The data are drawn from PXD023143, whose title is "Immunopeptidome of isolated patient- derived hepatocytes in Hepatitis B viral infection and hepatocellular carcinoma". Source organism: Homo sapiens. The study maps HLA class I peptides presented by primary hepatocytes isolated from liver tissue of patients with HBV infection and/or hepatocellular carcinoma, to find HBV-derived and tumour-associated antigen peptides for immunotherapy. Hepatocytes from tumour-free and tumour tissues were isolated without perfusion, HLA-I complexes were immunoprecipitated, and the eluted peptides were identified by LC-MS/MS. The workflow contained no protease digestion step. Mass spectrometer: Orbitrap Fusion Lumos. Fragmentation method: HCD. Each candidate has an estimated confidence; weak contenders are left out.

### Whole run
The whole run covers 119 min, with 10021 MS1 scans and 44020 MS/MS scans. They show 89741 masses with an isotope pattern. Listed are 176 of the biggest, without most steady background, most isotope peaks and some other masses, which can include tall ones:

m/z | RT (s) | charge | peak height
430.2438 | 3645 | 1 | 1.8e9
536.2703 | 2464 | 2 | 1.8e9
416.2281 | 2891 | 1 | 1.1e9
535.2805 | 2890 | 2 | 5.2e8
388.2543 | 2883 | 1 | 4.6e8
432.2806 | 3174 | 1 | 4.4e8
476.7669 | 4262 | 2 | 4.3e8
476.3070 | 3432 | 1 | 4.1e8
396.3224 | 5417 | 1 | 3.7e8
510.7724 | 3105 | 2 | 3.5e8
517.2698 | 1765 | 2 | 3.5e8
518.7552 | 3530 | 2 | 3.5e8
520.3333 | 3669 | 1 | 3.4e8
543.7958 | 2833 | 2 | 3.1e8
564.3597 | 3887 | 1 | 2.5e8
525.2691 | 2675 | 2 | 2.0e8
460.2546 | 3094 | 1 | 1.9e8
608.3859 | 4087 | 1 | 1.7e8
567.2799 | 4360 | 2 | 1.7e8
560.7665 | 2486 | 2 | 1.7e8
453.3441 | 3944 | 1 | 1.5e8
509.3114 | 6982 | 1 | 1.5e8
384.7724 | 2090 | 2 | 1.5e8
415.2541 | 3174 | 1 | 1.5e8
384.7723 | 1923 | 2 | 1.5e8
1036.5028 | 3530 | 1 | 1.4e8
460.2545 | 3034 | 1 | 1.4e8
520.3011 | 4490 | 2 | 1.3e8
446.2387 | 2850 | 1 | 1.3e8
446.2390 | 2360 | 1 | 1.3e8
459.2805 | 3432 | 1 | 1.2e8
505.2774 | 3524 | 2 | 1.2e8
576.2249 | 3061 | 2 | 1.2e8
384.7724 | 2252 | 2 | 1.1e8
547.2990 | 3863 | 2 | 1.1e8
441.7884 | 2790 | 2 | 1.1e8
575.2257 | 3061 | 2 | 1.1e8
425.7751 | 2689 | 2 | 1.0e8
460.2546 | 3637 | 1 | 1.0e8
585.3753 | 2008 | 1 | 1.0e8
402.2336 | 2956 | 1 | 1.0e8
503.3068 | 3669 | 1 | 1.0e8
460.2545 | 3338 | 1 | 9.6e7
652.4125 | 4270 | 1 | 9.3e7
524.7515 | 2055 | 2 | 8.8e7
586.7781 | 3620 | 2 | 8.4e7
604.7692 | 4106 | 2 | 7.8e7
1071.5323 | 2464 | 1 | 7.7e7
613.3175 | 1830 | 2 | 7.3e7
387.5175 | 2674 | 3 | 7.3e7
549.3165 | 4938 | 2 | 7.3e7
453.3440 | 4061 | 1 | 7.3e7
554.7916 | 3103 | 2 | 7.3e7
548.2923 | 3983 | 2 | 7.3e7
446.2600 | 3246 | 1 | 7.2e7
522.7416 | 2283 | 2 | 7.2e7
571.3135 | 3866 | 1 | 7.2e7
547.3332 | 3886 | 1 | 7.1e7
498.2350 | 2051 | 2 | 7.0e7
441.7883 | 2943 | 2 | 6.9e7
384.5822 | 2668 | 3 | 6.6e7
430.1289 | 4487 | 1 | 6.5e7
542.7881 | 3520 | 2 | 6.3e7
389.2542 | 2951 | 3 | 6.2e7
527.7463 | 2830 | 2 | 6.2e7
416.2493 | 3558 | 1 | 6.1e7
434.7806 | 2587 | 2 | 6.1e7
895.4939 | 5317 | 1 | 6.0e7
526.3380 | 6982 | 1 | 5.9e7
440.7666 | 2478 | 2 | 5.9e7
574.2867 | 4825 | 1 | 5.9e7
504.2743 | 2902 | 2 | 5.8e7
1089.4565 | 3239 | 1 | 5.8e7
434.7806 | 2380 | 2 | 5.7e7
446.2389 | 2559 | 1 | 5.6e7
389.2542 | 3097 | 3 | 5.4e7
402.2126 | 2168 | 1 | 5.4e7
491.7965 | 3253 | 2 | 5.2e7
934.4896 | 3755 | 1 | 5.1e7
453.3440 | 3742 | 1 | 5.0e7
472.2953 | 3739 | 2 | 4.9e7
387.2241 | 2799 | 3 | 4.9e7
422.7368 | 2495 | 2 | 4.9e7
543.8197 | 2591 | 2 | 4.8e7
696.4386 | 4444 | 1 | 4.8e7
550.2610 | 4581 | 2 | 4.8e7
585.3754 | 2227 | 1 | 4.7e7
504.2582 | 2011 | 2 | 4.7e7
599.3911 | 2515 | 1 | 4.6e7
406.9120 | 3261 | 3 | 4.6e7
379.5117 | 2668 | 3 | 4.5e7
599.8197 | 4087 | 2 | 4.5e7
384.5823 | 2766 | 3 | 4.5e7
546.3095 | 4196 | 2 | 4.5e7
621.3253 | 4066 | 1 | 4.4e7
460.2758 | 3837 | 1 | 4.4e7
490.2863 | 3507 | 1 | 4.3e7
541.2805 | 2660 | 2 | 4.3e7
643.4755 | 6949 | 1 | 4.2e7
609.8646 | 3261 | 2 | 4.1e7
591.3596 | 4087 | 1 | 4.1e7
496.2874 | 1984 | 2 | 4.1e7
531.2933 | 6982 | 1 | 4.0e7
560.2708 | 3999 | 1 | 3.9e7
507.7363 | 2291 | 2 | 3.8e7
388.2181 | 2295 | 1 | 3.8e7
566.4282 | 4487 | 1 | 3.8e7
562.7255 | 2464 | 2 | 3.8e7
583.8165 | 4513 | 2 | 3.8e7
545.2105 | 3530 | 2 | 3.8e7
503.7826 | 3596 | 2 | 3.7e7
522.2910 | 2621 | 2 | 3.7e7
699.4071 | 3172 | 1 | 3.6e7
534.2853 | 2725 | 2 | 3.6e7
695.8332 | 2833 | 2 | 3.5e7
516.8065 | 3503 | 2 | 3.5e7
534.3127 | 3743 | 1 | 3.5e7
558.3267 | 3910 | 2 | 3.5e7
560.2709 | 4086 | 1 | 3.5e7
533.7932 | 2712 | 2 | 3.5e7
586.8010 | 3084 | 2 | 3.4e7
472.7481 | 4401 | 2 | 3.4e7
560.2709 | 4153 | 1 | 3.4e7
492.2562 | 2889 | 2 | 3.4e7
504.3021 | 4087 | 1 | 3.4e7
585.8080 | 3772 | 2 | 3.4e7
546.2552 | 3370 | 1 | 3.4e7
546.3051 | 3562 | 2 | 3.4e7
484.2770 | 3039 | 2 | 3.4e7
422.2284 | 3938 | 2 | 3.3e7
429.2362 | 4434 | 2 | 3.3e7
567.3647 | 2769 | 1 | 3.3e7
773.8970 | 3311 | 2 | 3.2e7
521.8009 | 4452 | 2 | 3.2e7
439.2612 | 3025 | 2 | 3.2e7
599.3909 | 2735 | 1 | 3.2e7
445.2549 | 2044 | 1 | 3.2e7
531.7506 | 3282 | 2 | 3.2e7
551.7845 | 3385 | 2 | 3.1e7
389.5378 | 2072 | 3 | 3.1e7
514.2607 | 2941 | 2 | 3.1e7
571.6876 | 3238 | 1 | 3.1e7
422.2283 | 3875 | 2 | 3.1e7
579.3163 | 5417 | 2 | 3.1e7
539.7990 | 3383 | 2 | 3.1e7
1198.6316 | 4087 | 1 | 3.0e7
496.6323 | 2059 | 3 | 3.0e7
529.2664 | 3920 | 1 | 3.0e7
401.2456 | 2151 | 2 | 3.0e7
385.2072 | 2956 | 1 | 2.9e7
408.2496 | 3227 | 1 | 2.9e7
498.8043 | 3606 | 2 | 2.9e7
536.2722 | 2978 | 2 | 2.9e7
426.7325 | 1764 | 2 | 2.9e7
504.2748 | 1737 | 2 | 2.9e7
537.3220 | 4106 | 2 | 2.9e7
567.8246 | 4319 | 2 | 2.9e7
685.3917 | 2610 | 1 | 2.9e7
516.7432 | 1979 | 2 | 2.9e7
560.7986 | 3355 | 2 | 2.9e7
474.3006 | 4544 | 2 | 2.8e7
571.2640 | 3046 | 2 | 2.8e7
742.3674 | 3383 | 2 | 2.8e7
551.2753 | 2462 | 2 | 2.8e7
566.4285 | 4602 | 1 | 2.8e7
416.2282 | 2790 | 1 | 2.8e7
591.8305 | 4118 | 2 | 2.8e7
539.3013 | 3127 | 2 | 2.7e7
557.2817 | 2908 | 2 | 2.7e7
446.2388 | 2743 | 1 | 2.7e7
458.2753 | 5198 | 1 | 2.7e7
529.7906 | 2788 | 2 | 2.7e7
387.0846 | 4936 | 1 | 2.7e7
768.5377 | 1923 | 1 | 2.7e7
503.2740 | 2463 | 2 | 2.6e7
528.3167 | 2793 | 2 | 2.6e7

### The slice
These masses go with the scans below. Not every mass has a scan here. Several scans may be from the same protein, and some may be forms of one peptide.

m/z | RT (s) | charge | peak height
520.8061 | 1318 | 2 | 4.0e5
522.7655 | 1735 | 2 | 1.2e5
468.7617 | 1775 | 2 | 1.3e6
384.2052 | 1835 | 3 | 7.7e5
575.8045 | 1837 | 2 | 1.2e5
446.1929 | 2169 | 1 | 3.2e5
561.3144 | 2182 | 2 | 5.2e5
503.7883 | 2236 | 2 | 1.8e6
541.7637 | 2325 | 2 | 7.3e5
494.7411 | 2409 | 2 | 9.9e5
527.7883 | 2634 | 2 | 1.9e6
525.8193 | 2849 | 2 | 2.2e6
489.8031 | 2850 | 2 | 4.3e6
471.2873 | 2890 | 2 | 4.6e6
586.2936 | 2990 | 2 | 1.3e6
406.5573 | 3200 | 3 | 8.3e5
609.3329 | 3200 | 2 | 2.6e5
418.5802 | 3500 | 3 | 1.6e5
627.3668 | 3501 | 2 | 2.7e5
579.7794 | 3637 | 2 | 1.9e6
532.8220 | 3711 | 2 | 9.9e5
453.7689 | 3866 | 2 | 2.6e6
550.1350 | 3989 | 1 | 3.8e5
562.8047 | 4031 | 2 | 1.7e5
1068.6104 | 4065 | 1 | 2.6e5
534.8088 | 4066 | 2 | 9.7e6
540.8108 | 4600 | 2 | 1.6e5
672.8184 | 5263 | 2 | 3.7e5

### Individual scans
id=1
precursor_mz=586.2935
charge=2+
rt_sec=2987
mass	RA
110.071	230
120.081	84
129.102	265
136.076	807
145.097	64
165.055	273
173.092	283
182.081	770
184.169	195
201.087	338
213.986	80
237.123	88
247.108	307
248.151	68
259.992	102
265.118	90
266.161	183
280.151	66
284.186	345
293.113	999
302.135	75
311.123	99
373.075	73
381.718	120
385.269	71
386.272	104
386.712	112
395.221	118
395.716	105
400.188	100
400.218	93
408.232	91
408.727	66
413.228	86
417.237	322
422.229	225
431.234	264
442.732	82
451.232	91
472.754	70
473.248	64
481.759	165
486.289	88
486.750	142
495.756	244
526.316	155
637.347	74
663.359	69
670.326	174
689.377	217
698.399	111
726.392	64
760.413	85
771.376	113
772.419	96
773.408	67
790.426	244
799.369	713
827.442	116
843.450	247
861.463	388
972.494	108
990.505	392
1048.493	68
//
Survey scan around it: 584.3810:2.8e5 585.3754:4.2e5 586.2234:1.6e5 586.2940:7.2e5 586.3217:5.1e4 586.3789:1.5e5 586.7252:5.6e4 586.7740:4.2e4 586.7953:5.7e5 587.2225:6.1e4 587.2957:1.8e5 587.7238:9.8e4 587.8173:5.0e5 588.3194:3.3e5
Possible sequences:
* HKFLYTAEY (confident)
From: Tryptophan 2,3-dioxygenase (TDO2, P48775)
What each peak is:
immonium H	110.071
immonium F	120.081
immonium Y	136.076
int(TA-CO)	145.097
int(TA)	173.092
y1	182.081
int(AE)	201.087
int(YT-CO)	237.123
int(YT-H2O)	247.108
b2-H2O	248.151
int(YT)	265.118
b2	266.161
y2-H2O	293.113
int(TAE)	302.135
y2	311.123
b6-H2O(2+)	386.712
b3-H2O	395.221
b6(2+)	395.716
b3	413.228
b7-H2O(2+)	422.229
b7(2+)	431.234
b8-H2O(2+)	486.750
b8(2+)	495.756
b4	526.316
b5	689.377
b6-H2O	772.419
b6	790.426
b7-H2O	843.450
b7	861.463
b8-H2O	972.494
b8	990.505

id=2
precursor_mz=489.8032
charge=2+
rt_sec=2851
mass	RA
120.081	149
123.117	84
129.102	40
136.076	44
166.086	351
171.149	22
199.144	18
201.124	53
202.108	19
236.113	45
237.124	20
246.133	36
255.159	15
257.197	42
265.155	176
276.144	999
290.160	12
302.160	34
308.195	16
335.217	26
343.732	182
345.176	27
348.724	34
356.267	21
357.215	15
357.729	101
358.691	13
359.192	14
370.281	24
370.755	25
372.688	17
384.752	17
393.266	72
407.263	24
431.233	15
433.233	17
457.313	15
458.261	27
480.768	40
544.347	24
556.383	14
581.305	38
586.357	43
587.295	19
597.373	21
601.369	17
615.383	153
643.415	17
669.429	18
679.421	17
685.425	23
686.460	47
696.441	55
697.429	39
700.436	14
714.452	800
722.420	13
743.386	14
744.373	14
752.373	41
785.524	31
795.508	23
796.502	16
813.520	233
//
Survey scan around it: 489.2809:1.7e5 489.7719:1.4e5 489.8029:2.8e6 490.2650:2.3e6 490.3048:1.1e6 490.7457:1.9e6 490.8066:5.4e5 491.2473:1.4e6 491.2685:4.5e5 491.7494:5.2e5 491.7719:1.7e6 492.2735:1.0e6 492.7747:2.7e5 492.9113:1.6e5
Possible sequences:
* KKLSSAVVF (confident)
From: Nibrin (NBN, O60934)
What each peak is:
immonium F	120.081
y1	166.086
int(VV-CO)	171.149
int(VV)	199.144
int(LS)	201.124
b2	257.197
y2	265.155
b6(2+)	308.195
int(SSAV)	345.176
b7-H2O(2+)	348.724
int(SAVV)	357.215
b7(2+)	357.729
int(LSSA)	359.192
b3	370.281
b8(2+)	407.263
b4	457.313
b5	544.347
b6-H2O	597.373
b6	615.383
a7	686.460
b7-H2O	696.441
b7-NH3	697.429
b7	714.452
a8	785.524
b8-H2O	795.508
b8	813.520

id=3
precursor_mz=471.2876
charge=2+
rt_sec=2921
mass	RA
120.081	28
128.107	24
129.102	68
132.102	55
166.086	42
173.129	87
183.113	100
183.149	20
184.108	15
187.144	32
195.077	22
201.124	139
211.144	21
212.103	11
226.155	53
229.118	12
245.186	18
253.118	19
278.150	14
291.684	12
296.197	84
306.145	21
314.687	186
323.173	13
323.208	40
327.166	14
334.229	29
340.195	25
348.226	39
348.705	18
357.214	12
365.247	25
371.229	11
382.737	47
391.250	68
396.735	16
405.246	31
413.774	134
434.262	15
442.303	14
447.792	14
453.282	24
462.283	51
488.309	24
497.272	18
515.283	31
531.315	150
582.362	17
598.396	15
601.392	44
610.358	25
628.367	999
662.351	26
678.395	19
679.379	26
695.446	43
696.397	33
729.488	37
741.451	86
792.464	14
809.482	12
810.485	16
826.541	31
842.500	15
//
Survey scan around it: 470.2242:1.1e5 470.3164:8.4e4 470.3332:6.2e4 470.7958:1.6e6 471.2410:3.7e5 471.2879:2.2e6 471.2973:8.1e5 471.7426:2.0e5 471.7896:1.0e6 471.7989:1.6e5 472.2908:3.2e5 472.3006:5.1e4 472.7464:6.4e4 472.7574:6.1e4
Possible sequences:
* VTIPPKSSL (confident)
From: Complement C3 (C3, P01024)
What each peak is:
y1	132.102
a2	173.129
b2-H2O	183.113
int(IP-CO)	183.149
b2	201.124
int(IP)	211.144
int(PK)	226.155
b3-H2O	296.197
y6(2+)	314.687
int(PPK)	323.208
y7(2+)	371.229
b8-H2O(2+)	396.735
y4	434.262
parent-H2O(2+)	462.283
int(PPKSS)	497.272
y5	531.315
y6-H2O	610.358
y6	628.367
y7	741.451
b8-H2O	792.464
y8	842.500

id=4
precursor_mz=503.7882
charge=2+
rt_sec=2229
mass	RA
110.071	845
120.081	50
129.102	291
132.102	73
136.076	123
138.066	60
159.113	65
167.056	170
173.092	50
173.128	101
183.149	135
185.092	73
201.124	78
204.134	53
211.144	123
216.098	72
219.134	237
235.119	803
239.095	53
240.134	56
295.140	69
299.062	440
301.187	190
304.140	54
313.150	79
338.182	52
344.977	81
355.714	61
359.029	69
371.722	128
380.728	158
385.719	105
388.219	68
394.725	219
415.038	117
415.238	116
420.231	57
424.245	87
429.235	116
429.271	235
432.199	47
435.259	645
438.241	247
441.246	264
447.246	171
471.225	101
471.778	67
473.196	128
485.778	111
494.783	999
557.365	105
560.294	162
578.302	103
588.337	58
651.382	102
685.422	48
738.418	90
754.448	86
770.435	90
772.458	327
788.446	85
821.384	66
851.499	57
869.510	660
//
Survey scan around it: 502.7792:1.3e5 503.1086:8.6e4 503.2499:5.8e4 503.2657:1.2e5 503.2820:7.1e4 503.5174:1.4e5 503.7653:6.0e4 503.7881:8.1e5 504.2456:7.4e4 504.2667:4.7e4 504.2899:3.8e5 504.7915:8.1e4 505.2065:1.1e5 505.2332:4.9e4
Possible sequences:
* HPSQKPLSI (confident)
From: Complement C3 (C3, P01024)
What each peak is:
immonium H	110.071
y1	132.102
int(PL-CO)	183.149
int(PS)	185.092
y2-H2O	201.124
int(PL)	211.144
int(SQ)	216.098
y2	219.134
b2	235.119
int(PSQ-H2O)	295.140
b3-H2O	304.140
int(PSQ)	313.150
b6(2+)	338.182
b7-H2O(2+)	385.719
b7(2+)	394.725
b8-H2O(2+)	429.235
y4	429.271
b4-H2O	432.199
y8(2+)	435.259
b8(2+)	438.241
int(PSQK)	441.246
parent-H2O(2+)	494.783
y5	557.365
b5-H2O	560.294
b5	578.302
int(PSQKPL)	651.382
y6	685.422
y7-H2O	754.448
b7-H2O	770.435
y7	772.458
b7	788.446
y8-H2O	851.499
y8	869.510

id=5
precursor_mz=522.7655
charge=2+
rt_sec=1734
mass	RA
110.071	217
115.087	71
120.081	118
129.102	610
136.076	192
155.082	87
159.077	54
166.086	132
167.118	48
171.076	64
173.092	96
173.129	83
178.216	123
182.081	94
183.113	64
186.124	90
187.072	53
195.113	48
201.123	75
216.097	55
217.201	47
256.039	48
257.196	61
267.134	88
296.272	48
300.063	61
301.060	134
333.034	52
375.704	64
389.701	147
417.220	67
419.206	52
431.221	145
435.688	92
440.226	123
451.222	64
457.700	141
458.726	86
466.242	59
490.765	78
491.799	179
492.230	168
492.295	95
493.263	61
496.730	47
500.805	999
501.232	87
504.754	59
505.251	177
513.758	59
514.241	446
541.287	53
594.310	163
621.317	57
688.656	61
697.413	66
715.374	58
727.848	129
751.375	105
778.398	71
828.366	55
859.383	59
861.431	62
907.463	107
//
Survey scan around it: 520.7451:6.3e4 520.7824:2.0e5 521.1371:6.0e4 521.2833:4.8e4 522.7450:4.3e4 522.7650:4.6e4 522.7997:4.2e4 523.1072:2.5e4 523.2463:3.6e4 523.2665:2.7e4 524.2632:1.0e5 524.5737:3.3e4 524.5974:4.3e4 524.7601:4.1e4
Possible sequences:
* HQRATPSTF (confident)
From: DNA topoisomerase I, mitochondrial (TOP1MT, Q969P6)
What each peak is:
immonium H	110.071
immonium F	120.081
y1	166.086
y2	267.134
b7(2+)	389.701
b8-H2O(2+)	431.221
b8(2+)	440.226
y4	451.222
b4	493.263
parent-H2O(2+)	513.758
b5	594.310
b7	778.398
b8-H2O	861.431
y8	907.463

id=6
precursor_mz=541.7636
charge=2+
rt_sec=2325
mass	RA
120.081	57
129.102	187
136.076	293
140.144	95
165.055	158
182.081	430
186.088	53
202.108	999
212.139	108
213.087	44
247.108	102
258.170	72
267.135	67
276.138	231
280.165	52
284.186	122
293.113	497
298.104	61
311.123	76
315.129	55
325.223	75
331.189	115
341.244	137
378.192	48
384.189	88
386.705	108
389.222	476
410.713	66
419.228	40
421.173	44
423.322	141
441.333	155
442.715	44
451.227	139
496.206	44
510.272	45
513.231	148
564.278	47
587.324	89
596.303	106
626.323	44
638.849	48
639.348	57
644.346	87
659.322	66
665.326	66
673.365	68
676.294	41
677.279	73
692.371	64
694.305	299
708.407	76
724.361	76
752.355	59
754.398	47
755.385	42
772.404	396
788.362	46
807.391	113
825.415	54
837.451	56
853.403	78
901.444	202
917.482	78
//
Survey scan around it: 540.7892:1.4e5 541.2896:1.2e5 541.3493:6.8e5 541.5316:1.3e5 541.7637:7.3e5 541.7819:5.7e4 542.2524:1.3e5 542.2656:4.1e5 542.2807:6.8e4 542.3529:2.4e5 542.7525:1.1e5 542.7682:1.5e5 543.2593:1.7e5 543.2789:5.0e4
Possible sequences:
* M[+15.9949]KIPTGQEY (confident)
From: Calcium/calmodulin-dependent protein kinase type II subunit delta (CAMK2D, Q13557)
What each peak is:
immonium Y	136.076
y1	182.081
int(GQ)	186.088
b2-CH4SO	212.139
b2	276.138
y2-H2O	293.113
y2	311.123
int(GQE)	315.129
b3-CH4SO	325.223
b7-NH3(2+)	378.192
int(PTGQ)	384.189
b7(2+)	386.705
b3	389.222
y3-H2O	421.173
b8-NH3(2+)	442.715
b8(2+)	451.227
y4	496.206
int(PTGQE)	513.231
b5	587.324
b6	644.346
y6-H2O	676.294
y6-NH3	677.279
y6	694.305
b7-CH4SO	708.407
b7-H2O	754.398
b7	772.404
y7	807.391
b8-CH4SO	837.451
b8	901.444
y8-H2O	917.482

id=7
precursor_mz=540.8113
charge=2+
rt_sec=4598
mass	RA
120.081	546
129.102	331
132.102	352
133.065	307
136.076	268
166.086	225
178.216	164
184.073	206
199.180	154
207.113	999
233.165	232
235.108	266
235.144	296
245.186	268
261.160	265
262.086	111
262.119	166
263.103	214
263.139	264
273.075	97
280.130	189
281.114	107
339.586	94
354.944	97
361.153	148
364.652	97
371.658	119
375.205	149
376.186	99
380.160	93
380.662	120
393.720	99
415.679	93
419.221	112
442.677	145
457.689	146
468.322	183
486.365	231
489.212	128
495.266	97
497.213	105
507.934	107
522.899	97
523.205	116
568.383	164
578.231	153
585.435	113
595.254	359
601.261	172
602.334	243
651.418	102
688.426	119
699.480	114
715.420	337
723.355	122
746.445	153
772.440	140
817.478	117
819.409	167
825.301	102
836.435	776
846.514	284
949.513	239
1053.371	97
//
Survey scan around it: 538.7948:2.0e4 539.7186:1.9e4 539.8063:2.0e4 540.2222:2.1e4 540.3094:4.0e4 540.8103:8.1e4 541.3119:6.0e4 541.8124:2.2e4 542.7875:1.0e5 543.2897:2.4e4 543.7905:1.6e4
Possible sequences:
* SFM[+15.9949]NVKLLI (confident)
From: Nesprin-1 (SYNE1, Q8NF91)
What each peak is:
immonium F	120.081
y1	132.102
a2	207.113
b2	235.108
y2	245.186
int(M[+15.9949]NV)	361.153
y4	486.365
b5-NH3	578.231
y5	585.435
b5	595.254
y6	699.480
b6	723.355
b7-CH4SO	772.440
b7-NH3	819.409
b7	836.435
y7	846.514
b8	949.513

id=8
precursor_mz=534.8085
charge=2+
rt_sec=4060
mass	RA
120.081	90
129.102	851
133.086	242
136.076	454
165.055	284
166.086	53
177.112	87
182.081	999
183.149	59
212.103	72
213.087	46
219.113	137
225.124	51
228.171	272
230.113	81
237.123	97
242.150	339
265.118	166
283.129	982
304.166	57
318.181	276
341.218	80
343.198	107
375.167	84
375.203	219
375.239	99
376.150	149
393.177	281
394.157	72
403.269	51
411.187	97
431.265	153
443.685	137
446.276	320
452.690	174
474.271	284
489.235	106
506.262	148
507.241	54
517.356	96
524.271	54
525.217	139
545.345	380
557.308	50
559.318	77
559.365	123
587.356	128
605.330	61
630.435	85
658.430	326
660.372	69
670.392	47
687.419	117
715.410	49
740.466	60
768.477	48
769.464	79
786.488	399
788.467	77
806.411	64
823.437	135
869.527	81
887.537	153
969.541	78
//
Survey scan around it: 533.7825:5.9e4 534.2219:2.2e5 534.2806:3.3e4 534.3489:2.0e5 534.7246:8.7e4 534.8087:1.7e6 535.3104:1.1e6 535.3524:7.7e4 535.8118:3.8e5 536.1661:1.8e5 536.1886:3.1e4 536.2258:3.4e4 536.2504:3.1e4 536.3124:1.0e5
Possible sequences:
* VKFAVLQTY (confident)
From: 4-hydroxyphenylpyruvate dioxygenase (HPD, P32754)
What each peak is:
immonium F	120.081
immonium Y	136.076
y1	182.081
int(QT-H2O)	212.103
int(FA)	219.113
b2	228.171
int(QT)	230.113
int(LQ)	242.150
y2-H2O	265.118
y2	283.129
int(FAV)	318.181
int(VLQ)	341.218
int(LQT)	343.198
b3	375.239
y3-H2O	393.177
y3-NH3	394.157
y3	411.187
int(FAVL)	431.265
b4	446.276
y4-H2O	506.262
y4-NH3	507.241
y4	524.271
b5	545.345
y5-H2O	605.330
a6	630.435
b6	658.430
b7-H2O	768.477
b7-NH3	769.464
b7	786.488
y7-H2O	823.437
b8-H2O	869.527
b8	887.537
y8	969.541

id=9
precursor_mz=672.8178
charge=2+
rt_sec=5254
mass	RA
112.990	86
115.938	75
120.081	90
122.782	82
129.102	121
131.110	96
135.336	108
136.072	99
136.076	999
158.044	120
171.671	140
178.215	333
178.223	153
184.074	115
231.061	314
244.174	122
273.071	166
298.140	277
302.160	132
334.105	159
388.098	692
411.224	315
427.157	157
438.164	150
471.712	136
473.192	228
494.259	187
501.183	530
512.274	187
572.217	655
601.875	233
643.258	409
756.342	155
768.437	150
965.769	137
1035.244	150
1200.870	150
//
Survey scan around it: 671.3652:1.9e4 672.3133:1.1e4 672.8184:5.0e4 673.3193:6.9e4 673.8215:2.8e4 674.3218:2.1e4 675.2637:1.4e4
Possible sequences: no peptide assigned

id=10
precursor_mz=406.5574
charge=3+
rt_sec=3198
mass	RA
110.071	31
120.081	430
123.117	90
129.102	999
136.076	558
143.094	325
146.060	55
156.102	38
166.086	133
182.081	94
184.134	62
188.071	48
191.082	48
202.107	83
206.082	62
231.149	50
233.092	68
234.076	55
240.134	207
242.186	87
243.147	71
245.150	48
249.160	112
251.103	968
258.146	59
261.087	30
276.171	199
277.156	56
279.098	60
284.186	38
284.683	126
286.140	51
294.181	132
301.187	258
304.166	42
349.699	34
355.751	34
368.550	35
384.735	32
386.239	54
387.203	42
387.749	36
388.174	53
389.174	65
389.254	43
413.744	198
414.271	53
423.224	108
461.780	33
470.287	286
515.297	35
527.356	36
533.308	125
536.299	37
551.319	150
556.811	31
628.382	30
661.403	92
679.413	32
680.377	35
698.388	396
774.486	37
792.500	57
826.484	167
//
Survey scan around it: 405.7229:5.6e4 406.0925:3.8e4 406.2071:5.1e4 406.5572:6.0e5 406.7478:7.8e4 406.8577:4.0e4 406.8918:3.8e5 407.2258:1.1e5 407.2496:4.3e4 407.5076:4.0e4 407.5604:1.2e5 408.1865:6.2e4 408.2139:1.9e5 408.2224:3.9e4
Possible sequences:
* DYLKFKEKF (confident)
From: Cytochrome c oxidase assembly factor 6 homolog (COA6, Q5JTJ3)
What each peak is:
immonium F	120.081
immonium Y	136.076
y1	166.086
int(KE-H2O)	240.134
int(LK)	242.186
a2	251.103
int(KE)	258.146
b2-H2O	261.087
y2-H2O	276.171
y2-NH3	277.156
b2	279.098
y2	294.181
y5(2+)	349.699
int(KEK)	386.239
int(LKF)	389.254
y6(2+)	413.744
y3	423.224
y7(2+)	470.287
y4-H2O	533.308
y4	551.319
y5-H2O	680.377
y5	698.388
y6	826.484

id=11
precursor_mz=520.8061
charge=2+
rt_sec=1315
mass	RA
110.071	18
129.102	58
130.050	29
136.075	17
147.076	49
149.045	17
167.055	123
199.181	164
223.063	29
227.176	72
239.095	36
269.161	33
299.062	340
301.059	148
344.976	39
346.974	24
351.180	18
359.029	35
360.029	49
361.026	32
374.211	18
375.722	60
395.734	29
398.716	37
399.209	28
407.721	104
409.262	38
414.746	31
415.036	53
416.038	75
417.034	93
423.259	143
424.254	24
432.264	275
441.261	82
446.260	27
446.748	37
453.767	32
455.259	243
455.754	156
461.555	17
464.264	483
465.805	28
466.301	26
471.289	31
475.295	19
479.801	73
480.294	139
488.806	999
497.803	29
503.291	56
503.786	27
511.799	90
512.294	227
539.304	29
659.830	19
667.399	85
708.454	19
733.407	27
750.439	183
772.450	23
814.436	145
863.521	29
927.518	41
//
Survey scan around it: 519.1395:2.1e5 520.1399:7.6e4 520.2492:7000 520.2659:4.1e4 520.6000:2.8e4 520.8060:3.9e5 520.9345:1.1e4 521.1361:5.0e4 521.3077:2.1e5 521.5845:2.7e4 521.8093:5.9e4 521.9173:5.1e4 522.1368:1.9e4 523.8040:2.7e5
Possible sequences:
* ILM[+15.9949]KRNHL (confident)
From: GRB2-related adapter protein (GRAP, Q13588) (or a close relative)
What each peak is:
immonium H	110.071
a2	199.181
b2	227.176
y2	269.161
b3	374.211
y6-CH4SO(2+)	375.722
y6-NH3(2+)	399.209
y6(2+)	407.721
y7-CH4SO(2+)	432.264
b7-NH3(2+)	446.748
b7(2+)	455.259
y7-NH3(2+)	455.754
y7(2+)	464.264
parent-CH4SO(2+)	488.806
parent-H2O(2+)	511.799
parent-NH3(2+)	512.294
y4	539.304
y5	667.399
b6-CH4SO	708.454
y6-CH4SO	750.439
b6	772.450
y6	814.436
y7-CH4SO	863.521
y7	927.518

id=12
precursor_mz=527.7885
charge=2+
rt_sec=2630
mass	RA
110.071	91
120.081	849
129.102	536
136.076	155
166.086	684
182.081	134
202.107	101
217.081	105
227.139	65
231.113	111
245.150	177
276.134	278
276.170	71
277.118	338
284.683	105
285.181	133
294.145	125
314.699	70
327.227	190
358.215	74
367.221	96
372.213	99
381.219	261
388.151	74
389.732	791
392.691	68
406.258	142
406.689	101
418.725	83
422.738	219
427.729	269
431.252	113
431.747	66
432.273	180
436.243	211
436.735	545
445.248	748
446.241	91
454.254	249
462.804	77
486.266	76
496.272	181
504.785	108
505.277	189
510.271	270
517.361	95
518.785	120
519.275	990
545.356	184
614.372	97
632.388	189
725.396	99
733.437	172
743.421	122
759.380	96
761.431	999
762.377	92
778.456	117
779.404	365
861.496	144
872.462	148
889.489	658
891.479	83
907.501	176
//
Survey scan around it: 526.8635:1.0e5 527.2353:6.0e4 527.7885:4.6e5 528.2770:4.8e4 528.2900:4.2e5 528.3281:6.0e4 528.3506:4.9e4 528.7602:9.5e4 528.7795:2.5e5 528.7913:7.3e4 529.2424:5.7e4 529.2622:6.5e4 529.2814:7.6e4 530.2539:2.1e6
Possible sequences:
* FKRISEQF (confident)
From: Tubulin beta chain (TUBB, P07437) (or a close relative)
What each peak is:
immonium F	120.081
y1	166.086
int(SE)	217.081
y2-H2O	276.134
b2	276.170
y2-NH3	277.118
y2	294.145
b6-H2O(2+)	372.213
b6(2+)	381.219
b3	432.273
b7-H2O(2+)	436.243
b7-NH3(2+)	436.735
b7(2+)	445.248
y7(2+)	454.254
int(RISE)	486.266
a4	517.361
parent-H2O(2+)	518.785
parent-NH3(2+)	519.275
b4	545.356
b5-H2O	614.372
b5	632.388
a6	733.437
b6-H2O	743.421
b6	761.431
y6-NH3	762.377
y6	779.404
a7	861.496
b7-NH3	872.462
b7	889.489
y7	907.501

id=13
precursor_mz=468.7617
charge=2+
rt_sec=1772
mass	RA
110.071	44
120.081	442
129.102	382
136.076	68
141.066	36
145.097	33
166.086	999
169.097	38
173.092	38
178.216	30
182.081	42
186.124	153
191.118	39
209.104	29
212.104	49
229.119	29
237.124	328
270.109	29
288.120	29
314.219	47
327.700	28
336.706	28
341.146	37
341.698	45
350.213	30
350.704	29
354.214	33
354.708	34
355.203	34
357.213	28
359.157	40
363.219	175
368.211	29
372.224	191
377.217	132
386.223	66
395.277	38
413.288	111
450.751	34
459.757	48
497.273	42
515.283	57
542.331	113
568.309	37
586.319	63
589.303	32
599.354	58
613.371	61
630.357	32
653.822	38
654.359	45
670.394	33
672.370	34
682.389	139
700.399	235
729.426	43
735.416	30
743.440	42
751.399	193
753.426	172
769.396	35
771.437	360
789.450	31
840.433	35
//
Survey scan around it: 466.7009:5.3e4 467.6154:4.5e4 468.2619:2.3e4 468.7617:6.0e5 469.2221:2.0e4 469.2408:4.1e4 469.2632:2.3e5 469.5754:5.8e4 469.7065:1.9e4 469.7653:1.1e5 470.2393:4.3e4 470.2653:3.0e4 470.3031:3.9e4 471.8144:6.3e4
Possible sequences:
* GKKVEGTAF (confident)
From: Complement C3 (C3, P01024)
What each peak is:
immonium F	120.081
int(TA-CO)	145.097
y1	166.086
b2-NH3	169.097
int(TA)	173.092
b2	186.124
int(VE)	229.119
y2	237.124
int(EGT-H2O)	270.109
int(EGT)	288.120
b3	314.219
b7-H2O(2+)	341.698
b7(2+)	350.704
int(KVE)	357.213
int(EGTA)	359.157
b8-H2O(2+)	377.217
b8(2+)	386.223
b4-H2O	395.277
b4	413.288
parent-H2O(2+)	459.757
b5	542.331
b6	599.354
b7-H2O	682.389
b7	700.399
a8	743.440
y7	751.399
b8-H2O	753.426
b8	771.437

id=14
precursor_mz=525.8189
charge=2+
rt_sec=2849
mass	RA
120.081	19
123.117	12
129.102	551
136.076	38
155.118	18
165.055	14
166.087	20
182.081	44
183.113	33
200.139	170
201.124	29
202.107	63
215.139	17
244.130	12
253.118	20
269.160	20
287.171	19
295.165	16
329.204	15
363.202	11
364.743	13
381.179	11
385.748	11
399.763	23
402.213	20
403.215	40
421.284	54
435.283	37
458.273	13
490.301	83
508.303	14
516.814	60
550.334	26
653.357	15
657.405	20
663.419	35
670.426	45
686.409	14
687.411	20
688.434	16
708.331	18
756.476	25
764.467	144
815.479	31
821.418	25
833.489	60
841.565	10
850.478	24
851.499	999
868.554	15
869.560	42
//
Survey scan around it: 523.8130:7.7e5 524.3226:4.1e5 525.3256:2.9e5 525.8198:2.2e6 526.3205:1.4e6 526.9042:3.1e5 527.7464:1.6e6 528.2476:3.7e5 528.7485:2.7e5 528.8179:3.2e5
Possible sequences:
* AKSTLRVLY (confident)
From: Gamma-parvin (PARVG, Q9HBI0)
What each peak is:
immonium Y	136.076
y1	182.081
b2-NH3	183.113
b2	200.139
int(TL)	215.139
b3-H2O	269.160
b3	287.171
y2	295.165
b6(2+)	329.204
b8(2+)	435.283
int(STLR)	458.273
y8(2+)	490.301
parent-H2O(2+)	516.814
y4	550.334
b6	657.405
y5	663.419
b7	756.476
y6	764.467
y7-H2O	833.489
a8	841.565
y7	851.499
b8	869.560

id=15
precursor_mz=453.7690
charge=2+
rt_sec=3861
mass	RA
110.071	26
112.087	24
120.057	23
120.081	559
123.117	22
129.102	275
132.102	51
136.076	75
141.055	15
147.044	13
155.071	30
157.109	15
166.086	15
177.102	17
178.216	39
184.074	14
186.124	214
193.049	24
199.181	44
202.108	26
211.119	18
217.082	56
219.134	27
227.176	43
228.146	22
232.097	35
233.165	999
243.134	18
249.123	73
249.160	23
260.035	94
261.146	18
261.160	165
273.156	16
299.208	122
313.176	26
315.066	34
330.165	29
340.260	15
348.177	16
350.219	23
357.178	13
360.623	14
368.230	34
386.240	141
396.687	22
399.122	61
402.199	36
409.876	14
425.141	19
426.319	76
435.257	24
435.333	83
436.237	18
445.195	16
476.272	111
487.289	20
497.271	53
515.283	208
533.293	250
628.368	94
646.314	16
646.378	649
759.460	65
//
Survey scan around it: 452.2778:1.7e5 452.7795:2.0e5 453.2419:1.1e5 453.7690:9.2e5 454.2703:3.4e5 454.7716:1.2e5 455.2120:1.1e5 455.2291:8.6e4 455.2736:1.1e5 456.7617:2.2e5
Possible sequences:
* FILGKSEL (confident)
From: Protein mono-ADP-ribosyltransferase PARP9 (PARP9, Q8IXQ6)
What each peak is:
immonium F	120.081
y1	132.102
int(GK)	186.124
int(IL-CO)	199.181
int(SE)	217.082
int(IL)	227.176
a2	233.165
y2-H2O	243.134
y2	261.146
b2	261.160
int(GKS)	273.156
int(LGK)	299.208
y3-H2O	330.165
y3	348.177
int(LGKS)	386.240
int(GKSE)	402.199
y4	476.272
y5-H2O	515.283
y5	533.293
y6-H2O	628.368
y6	646.378
y7	759.460

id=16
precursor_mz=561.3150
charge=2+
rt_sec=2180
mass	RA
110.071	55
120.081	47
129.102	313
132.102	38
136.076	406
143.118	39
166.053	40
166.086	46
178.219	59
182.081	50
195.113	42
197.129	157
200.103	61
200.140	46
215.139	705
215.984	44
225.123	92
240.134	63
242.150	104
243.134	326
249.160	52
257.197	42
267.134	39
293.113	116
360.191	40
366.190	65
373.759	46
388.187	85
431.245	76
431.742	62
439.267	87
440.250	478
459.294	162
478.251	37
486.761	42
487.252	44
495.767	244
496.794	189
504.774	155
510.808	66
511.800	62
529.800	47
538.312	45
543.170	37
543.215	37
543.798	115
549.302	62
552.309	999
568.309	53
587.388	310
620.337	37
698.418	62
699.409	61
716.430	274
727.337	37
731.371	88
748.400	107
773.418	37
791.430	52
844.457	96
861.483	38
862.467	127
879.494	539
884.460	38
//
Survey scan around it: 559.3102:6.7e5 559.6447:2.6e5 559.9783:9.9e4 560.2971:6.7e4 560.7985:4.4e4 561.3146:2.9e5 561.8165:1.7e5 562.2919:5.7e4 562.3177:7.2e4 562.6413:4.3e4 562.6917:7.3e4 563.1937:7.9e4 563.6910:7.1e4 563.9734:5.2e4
Possible sequences:
* ELYEKKAQL (confident)
From: Nesprin-1 (SYNE1, Q8NF91)
What each peak is:
y1	132.102
immonium Y	136.076
int(AQ)	200.103
int(KA)	200.140
a2	215.139
b2-H2O	225.123
y2-H2O	242.150
b2	243.134
int(KK)	257.197
int(YE)	293.113
b3-H2O	388.187
y7-H2O(2+)	431.245
b7(2+)	431.742
y7(2+)	440.250
y4	459.294
b8-H2O(2+)	486.761
b8-NH3(2+)	487.252
b8(2+)	495.767
y8(2+)	496.794
int(YEKK)	549.302
parent-H2O(2+)	552.309
y5	587.388
y6-H2O	698.418
y6-NH3	699.409
y6	716.430
b6-H2O	773.418
b6	791.430
b7-H2O	844.457
y7-H2O	861.483
b7	862.467
y7	879.494

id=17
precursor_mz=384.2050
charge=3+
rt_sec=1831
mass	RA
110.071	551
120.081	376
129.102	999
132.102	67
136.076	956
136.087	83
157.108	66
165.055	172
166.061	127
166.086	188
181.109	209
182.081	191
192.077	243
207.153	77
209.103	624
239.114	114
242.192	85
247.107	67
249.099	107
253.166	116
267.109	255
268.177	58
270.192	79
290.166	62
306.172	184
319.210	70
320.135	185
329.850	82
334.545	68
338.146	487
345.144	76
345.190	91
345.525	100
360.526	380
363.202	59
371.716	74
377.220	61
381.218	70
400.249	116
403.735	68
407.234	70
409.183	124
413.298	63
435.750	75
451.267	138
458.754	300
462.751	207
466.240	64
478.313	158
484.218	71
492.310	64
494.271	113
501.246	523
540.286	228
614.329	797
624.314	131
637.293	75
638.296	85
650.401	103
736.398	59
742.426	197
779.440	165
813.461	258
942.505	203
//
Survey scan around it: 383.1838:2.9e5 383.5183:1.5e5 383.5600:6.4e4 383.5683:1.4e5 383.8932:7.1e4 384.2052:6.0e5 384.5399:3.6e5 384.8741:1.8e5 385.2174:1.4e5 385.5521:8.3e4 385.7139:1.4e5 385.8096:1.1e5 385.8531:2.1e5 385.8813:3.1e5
Possible sequences:
* AHEAKIRYY (confident)
From: Complement C3 (C3, P01024)
What each peak is:
immonium H	110.071
immonium Y	136.076
a2	181.109
y1	182.081
b2	209.103
int(HE-CO)	239.114
int(HE-H2O)	249.099
int(HE)	267.109
int(IR)	270.192
b3-H2O	320.135
b3	338.146
y2	345.144
y8(3+)	360.526
y5-NH3(2+)	363.202
y5(2+)	371.716
b7(2+)	403.735
y6(2+)	407.234
b4	409.183
y7-H2O(2+)	462.751
int(HEAK)	466.240
y3-NH3	484.218
y3	501.246
y8(2+)	540.286
y4	614.329
y5	742.426
y6	813.461
y7	942.505

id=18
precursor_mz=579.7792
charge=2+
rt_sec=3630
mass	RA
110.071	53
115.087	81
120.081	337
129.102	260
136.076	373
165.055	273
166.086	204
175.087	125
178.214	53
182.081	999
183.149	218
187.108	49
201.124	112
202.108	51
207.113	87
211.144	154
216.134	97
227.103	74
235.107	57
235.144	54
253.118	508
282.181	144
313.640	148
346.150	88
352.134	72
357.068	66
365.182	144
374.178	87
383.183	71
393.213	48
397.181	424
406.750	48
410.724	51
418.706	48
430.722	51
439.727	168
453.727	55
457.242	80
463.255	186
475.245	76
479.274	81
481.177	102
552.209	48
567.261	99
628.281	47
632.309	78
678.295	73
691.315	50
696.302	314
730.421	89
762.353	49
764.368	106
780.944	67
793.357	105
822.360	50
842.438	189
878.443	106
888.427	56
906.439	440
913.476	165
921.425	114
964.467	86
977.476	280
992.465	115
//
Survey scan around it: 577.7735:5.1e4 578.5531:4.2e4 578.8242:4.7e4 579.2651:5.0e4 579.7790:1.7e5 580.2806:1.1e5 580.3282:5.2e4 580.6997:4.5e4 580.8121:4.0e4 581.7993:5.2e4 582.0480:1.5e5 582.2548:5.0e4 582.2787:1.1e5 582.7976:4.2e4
Possible sequences:
* SKM[+15.9949]GFEPLAY (confident)
From: 4-hydroxyphenylpyruvate dioxygenase (HPD, P32754)
What each peak is:
immonium F	120.081
immonium Y	136.076
y1	182.081
int(PL-CO)	183.149
int(PL)	211.144
b2	216.134
int(EP)	227.103
y2-H2O	235.107
y2	253.118
int(PLA)	282.181
int(M[+15.9949]GF)	352.134
b7(2+)	397.181
b8(2+)	453.727
y4	463.255
int(M[+15.9949]GFE)	481.177
b5	567.261
b6-H2O	678.295
b6	696.302
b7	793.357
b8-CH4SO	842.438
a8	878.443
b8-H2O	888.427
b8	906.439
b9-CH4SO	913.476
b9	977.476

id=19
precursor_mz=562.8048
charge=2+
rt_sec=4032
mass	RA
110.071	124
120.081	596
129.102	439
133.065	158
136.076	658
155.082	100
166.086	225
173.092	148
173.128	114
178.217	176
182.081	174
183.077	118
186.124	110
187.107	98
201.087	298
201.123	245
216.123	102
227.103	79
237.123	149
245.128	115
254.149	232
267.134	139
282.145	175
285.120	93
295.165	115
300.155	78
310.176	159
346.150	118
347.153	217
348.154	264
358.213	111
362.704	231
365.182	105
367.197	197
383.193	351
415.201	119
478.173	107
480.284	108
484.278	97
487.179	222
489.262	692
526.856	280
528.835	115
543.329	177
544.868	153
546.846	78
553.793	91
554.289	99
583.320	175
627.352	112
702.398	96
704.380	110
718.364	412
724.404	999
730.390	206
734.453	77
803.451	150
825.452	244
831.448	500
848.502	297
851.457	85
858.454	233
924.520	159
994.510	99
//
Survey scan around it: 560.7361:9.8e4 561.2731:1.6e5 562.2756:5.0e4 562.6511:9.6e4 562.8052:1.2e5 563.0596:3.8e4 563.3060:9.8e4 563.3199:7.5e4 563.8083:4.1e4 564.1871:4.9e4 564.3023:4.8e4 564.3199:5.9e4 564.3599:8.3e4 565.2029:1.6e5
Possible sequences:
* EAVTPFLGKY (confident)
From: Glycerol-3-phosphate acyltransferase 2, mitochondrial (GPAT2, Q6NUI2)
What each peak is:
immonium F	120.081
immonium Y	136.076
a2	173.092
y1	182.081
b2-H2O	183.077
b2	201.087
b3-H2O	282.145
b3	300.155
y2	310.176
int(PFL)	358.213
y6(2+)	362.704
y3	367.197
b4-H2O	383.193
y4	480.284
int(PFLGK)	543.329
parent-H2O(2+)	553.793
parent-NH3(2+)	554.289
y5	627.352
y6	724.404
y7	825.452
y8	924.520

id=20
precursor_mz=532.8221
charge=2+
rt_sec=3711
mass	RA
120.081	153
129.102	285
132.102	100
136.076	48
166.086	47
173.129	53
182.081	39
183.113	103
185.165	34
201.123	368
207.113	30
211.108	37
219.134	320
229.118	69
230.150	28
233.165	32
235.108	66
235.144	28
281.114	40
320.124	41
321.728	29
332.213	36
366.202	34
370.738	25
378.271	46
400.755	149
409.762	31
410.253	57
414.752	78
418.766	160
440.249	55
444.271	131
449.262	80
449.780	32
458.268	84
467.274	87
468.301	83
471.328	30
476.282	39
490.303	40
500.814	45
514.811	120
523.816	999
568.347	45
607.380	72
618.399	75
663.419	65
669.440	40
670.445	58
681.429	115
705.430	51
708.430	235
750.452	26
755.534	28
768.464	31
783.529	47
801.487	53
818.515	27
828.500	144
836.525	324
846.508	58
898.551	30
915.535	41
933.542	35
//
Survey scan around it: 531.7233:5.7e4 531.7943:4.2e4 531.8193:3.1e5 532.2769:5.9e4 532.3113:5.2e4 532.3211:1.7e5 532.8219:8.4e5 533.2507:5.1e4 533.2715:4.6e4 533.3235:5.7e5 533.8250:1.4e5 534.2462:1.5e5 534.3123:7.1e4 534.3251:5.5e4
Possible sequences:
* EVKTKLFSL (confident)
From: Interferon regulatory factor 5 (IRF5, Q13568)
What each peak is:
immonium F	120.081
y1	132.102
a2	201.123
int(FS-CO)	207.113
b2-H2O	211.108
y2	219.134
b2	229.118
int(KT)	230.150
int(FS)	235.108
y3	366.202
y7-H2O(2+)	409.762
y7-NH3(2+)	410.253
b7-H2O(2+)	414.752
y7(2+)	418.766
b4-H2O	440.249
b8(2+)	467.274
y8(2+)	468.301
int(KTKL)	471.328
int(TKLF)	490.303
parent-H2O(2+)	523.816
b5-H2O	568.347
y5	607.380
b6-H2O	681.429
y6	708.430
y7-H2O	818.515
b7-H2O	828.500
y7	836.525
b7	846.508
b8-H2O	915.535
b8	933.542

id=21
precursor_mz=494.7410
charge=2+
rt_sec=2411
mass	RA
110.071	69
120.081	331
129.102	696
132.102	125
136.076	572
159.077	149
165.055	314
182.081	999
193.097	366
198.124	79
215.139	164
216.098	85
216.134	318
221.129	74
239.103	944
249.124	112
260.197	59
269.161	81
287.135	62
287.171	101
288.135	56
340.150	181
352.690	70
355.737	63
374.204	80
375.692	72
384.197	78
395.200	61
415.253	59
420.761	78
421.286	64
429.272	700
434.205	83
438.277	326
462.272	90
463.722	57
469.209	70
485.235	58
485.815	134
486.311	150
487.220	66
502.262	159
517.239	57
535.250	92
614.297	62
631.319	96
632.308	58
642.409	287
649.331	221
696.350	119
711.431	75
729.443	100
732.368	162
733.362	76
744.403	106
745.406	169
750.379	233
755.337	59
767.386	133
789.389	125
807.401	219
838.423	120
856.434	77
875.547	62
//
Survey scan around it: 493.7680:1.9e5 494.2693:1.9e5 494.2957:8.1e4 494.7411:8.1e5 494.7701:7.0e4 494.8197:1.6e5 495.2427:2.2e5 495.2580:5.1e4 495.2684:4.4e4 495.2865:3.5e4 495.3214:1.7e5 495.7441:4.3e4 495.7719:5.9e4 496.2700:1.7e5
Possible sequences:
* SKASQFTGY (confident)
From: Ubiquitin carboxyl-terminal hydrolase 19 (USP19, O94966)
What each peak is:
immonium F	120.081
immonium Y	136.076
int(AS)	159.077
y1	182.081
b2-H2O	198.124
int(SQ)	216.098
b2	216.134
int(FT-CO)	221.129
y2	239.103
int(FT)	249.124
b3-H2O	269.161
int(ASQ)	287.135
b3	287.171
y3	340.150
b4	374.204
b7(2+)	375.692
b8-H2O(2+)	395.200
int(ASQF)	434.205
y4-H2O	469.209
b5-NH3	485.235
y4	487.220
b5	502.262
b6-H2O	631.319
b6-NH3	632.308
b6	649.331
b7-H2O	732.368
b7	750.379
y7-H2O	755.337
b8-H2O	789.389
b8	807.401

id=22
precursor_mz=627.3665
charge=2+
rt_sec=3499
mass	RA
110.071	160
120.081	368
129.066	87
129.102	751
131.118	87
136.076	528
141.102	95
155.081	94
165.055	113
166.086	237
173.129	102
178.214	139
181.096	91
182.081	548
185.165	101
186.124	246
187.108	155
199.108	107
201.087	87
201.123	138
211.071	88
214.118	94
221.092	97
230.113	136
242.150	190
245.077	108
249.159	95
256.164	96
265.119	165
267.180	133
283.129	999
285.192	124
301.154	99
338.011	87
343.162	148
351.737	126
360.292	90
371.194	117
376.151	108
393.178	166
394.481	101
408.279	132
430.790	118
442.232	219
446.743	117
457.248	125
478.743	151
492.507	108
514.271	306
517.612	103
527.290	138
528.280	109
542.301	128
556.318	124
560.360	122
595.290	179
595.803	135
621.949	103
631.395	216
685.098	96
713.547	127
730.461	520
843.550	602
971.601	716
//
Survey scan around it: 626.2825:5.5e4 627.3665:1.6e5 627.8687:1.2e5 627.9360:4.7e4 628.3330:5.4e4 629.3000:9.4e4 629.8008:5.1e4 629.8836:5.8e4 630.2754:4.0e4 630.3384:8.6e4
Compared with scan 8, the neutral mass is about 185.12 Da heavier. Shared peaks include scan 8's y1 and y2. Shifted by that mass: scan 8's b3 to 560.360 (b5 here), b4 to 631.395 (b6 here), b5 to 730.461 (b7 here), b6 to 843.550 (b8 here), b7 to 971.601 (b9 here).
Possible sequences:
* GKVKFAVLQTY (confident)
From: 4-hydroxyphenylpyruvate dioxygenase (HPD, P32754)
What each peak is:
immonium F	120.081
immonium Y	136.076
y1	182.081
b2	186.124
int(QT)	230.113
int(LQ)	242.150
y2-H2O	265.119
b3-H2O	267.180
y2	283.129
b3	285.192
y3-H2O	393.178
b5	560.360
b6	631.395
b7	730.461
b8	843.550
b9	971.601

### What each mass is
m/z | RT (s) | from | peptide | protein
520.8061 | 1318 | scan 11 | ILM[+15.9949]KRNHL | GRAP (or a close relative)
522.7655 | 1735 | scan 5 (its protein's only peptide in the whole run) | HQRATPSTF | TOP1MT (rests on one peptide)
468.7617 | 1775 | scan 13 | GKKVEGTAF | C3
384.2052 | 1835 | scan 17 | AHEAKIRYY | C3
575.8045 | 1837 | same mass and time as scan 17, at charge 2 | AHEAKIRYY | C3
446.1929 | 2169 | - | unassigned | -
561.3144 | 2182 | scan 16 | ELYEKKAQL | SYNE1
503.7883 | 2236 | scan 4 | HPSQKPLSI | C3
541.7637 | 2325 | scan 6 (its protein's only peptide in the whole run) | M[+15.9949]KIPTGQEY | CAMK2D (rests on one peptide)
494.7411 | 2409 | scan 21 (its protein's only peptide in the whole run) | SKASQFTGY | USP19 (rests on one peptide)
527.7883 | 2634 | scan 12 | FKRISEQF | TUBB (or a close relative)
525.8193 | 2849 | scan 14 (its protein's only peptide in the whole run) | AKSTLRVLY | PARVG (rests on one peptide)
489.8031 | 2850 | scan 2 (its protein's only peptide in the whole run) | KKLSSAVVF | NBN (rests on one peptide)
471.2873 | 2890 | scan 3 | VTIPPKSSL | C3
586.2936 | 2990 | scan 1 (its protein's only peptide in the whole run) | HKFLYTAEY | TDO2 (rests on one peptide)
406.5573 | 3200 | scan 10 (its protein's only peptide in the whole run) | DYLKFKEKF | COA6 (rests on one peptide)
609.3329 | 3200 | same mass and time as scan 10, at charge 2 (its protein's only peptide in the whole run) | DYLKFKEKF | COA6 (rests on one peptide)
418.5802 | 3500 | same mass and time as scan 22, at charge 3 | GKVKFAVLQTY | HPD
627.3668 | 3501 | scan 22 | GKVKFAVLQTY | HPD
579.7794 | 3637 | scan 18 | SKM[+15.9949]GFEPLAY | HPD
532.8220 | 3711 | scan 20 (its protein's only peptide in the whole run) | EVKTKLFSL | IRF5 (rests on one peptide)
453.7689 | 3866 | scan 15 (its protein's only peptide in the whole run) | FILGKSEL | PARP9 (rests on one peptide)
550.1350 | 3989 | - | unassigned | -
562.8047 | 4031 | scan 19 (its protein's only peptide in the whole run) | EAVTPFLGKY | GPAT2 (rests on one peptide)
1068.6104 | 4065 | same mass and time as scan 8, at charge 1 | VKFAVLQTY | HPD
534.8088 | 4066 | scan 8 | VKFAVLQTY | HPD
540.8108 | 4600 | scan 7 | SFM[+15.9949]NVKLLI | SYNE1
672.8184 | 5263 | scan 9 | unassigned | -

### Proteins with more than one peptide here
- Scans 3, 4, 13 and 17: 4 peptides of Complement C3 (C3, P01024). These scans cover residues 262-270, 414-422, 482-490 and 886-894 of its 1663 residues.
- Scans 7 and 16: 2 peptides of Nesprin-1 (SYNE1, Q8NF91). These scans cover residues 738-746 and 3848-3856 of its 8797 residues.
- Scans 8, 18 and 22: 3 peptides of 4-hydroxyphenylpyruvate dioxygenase (HPD, P32754). These scans cover residues 38-47 and 129-139 of its 393 residues.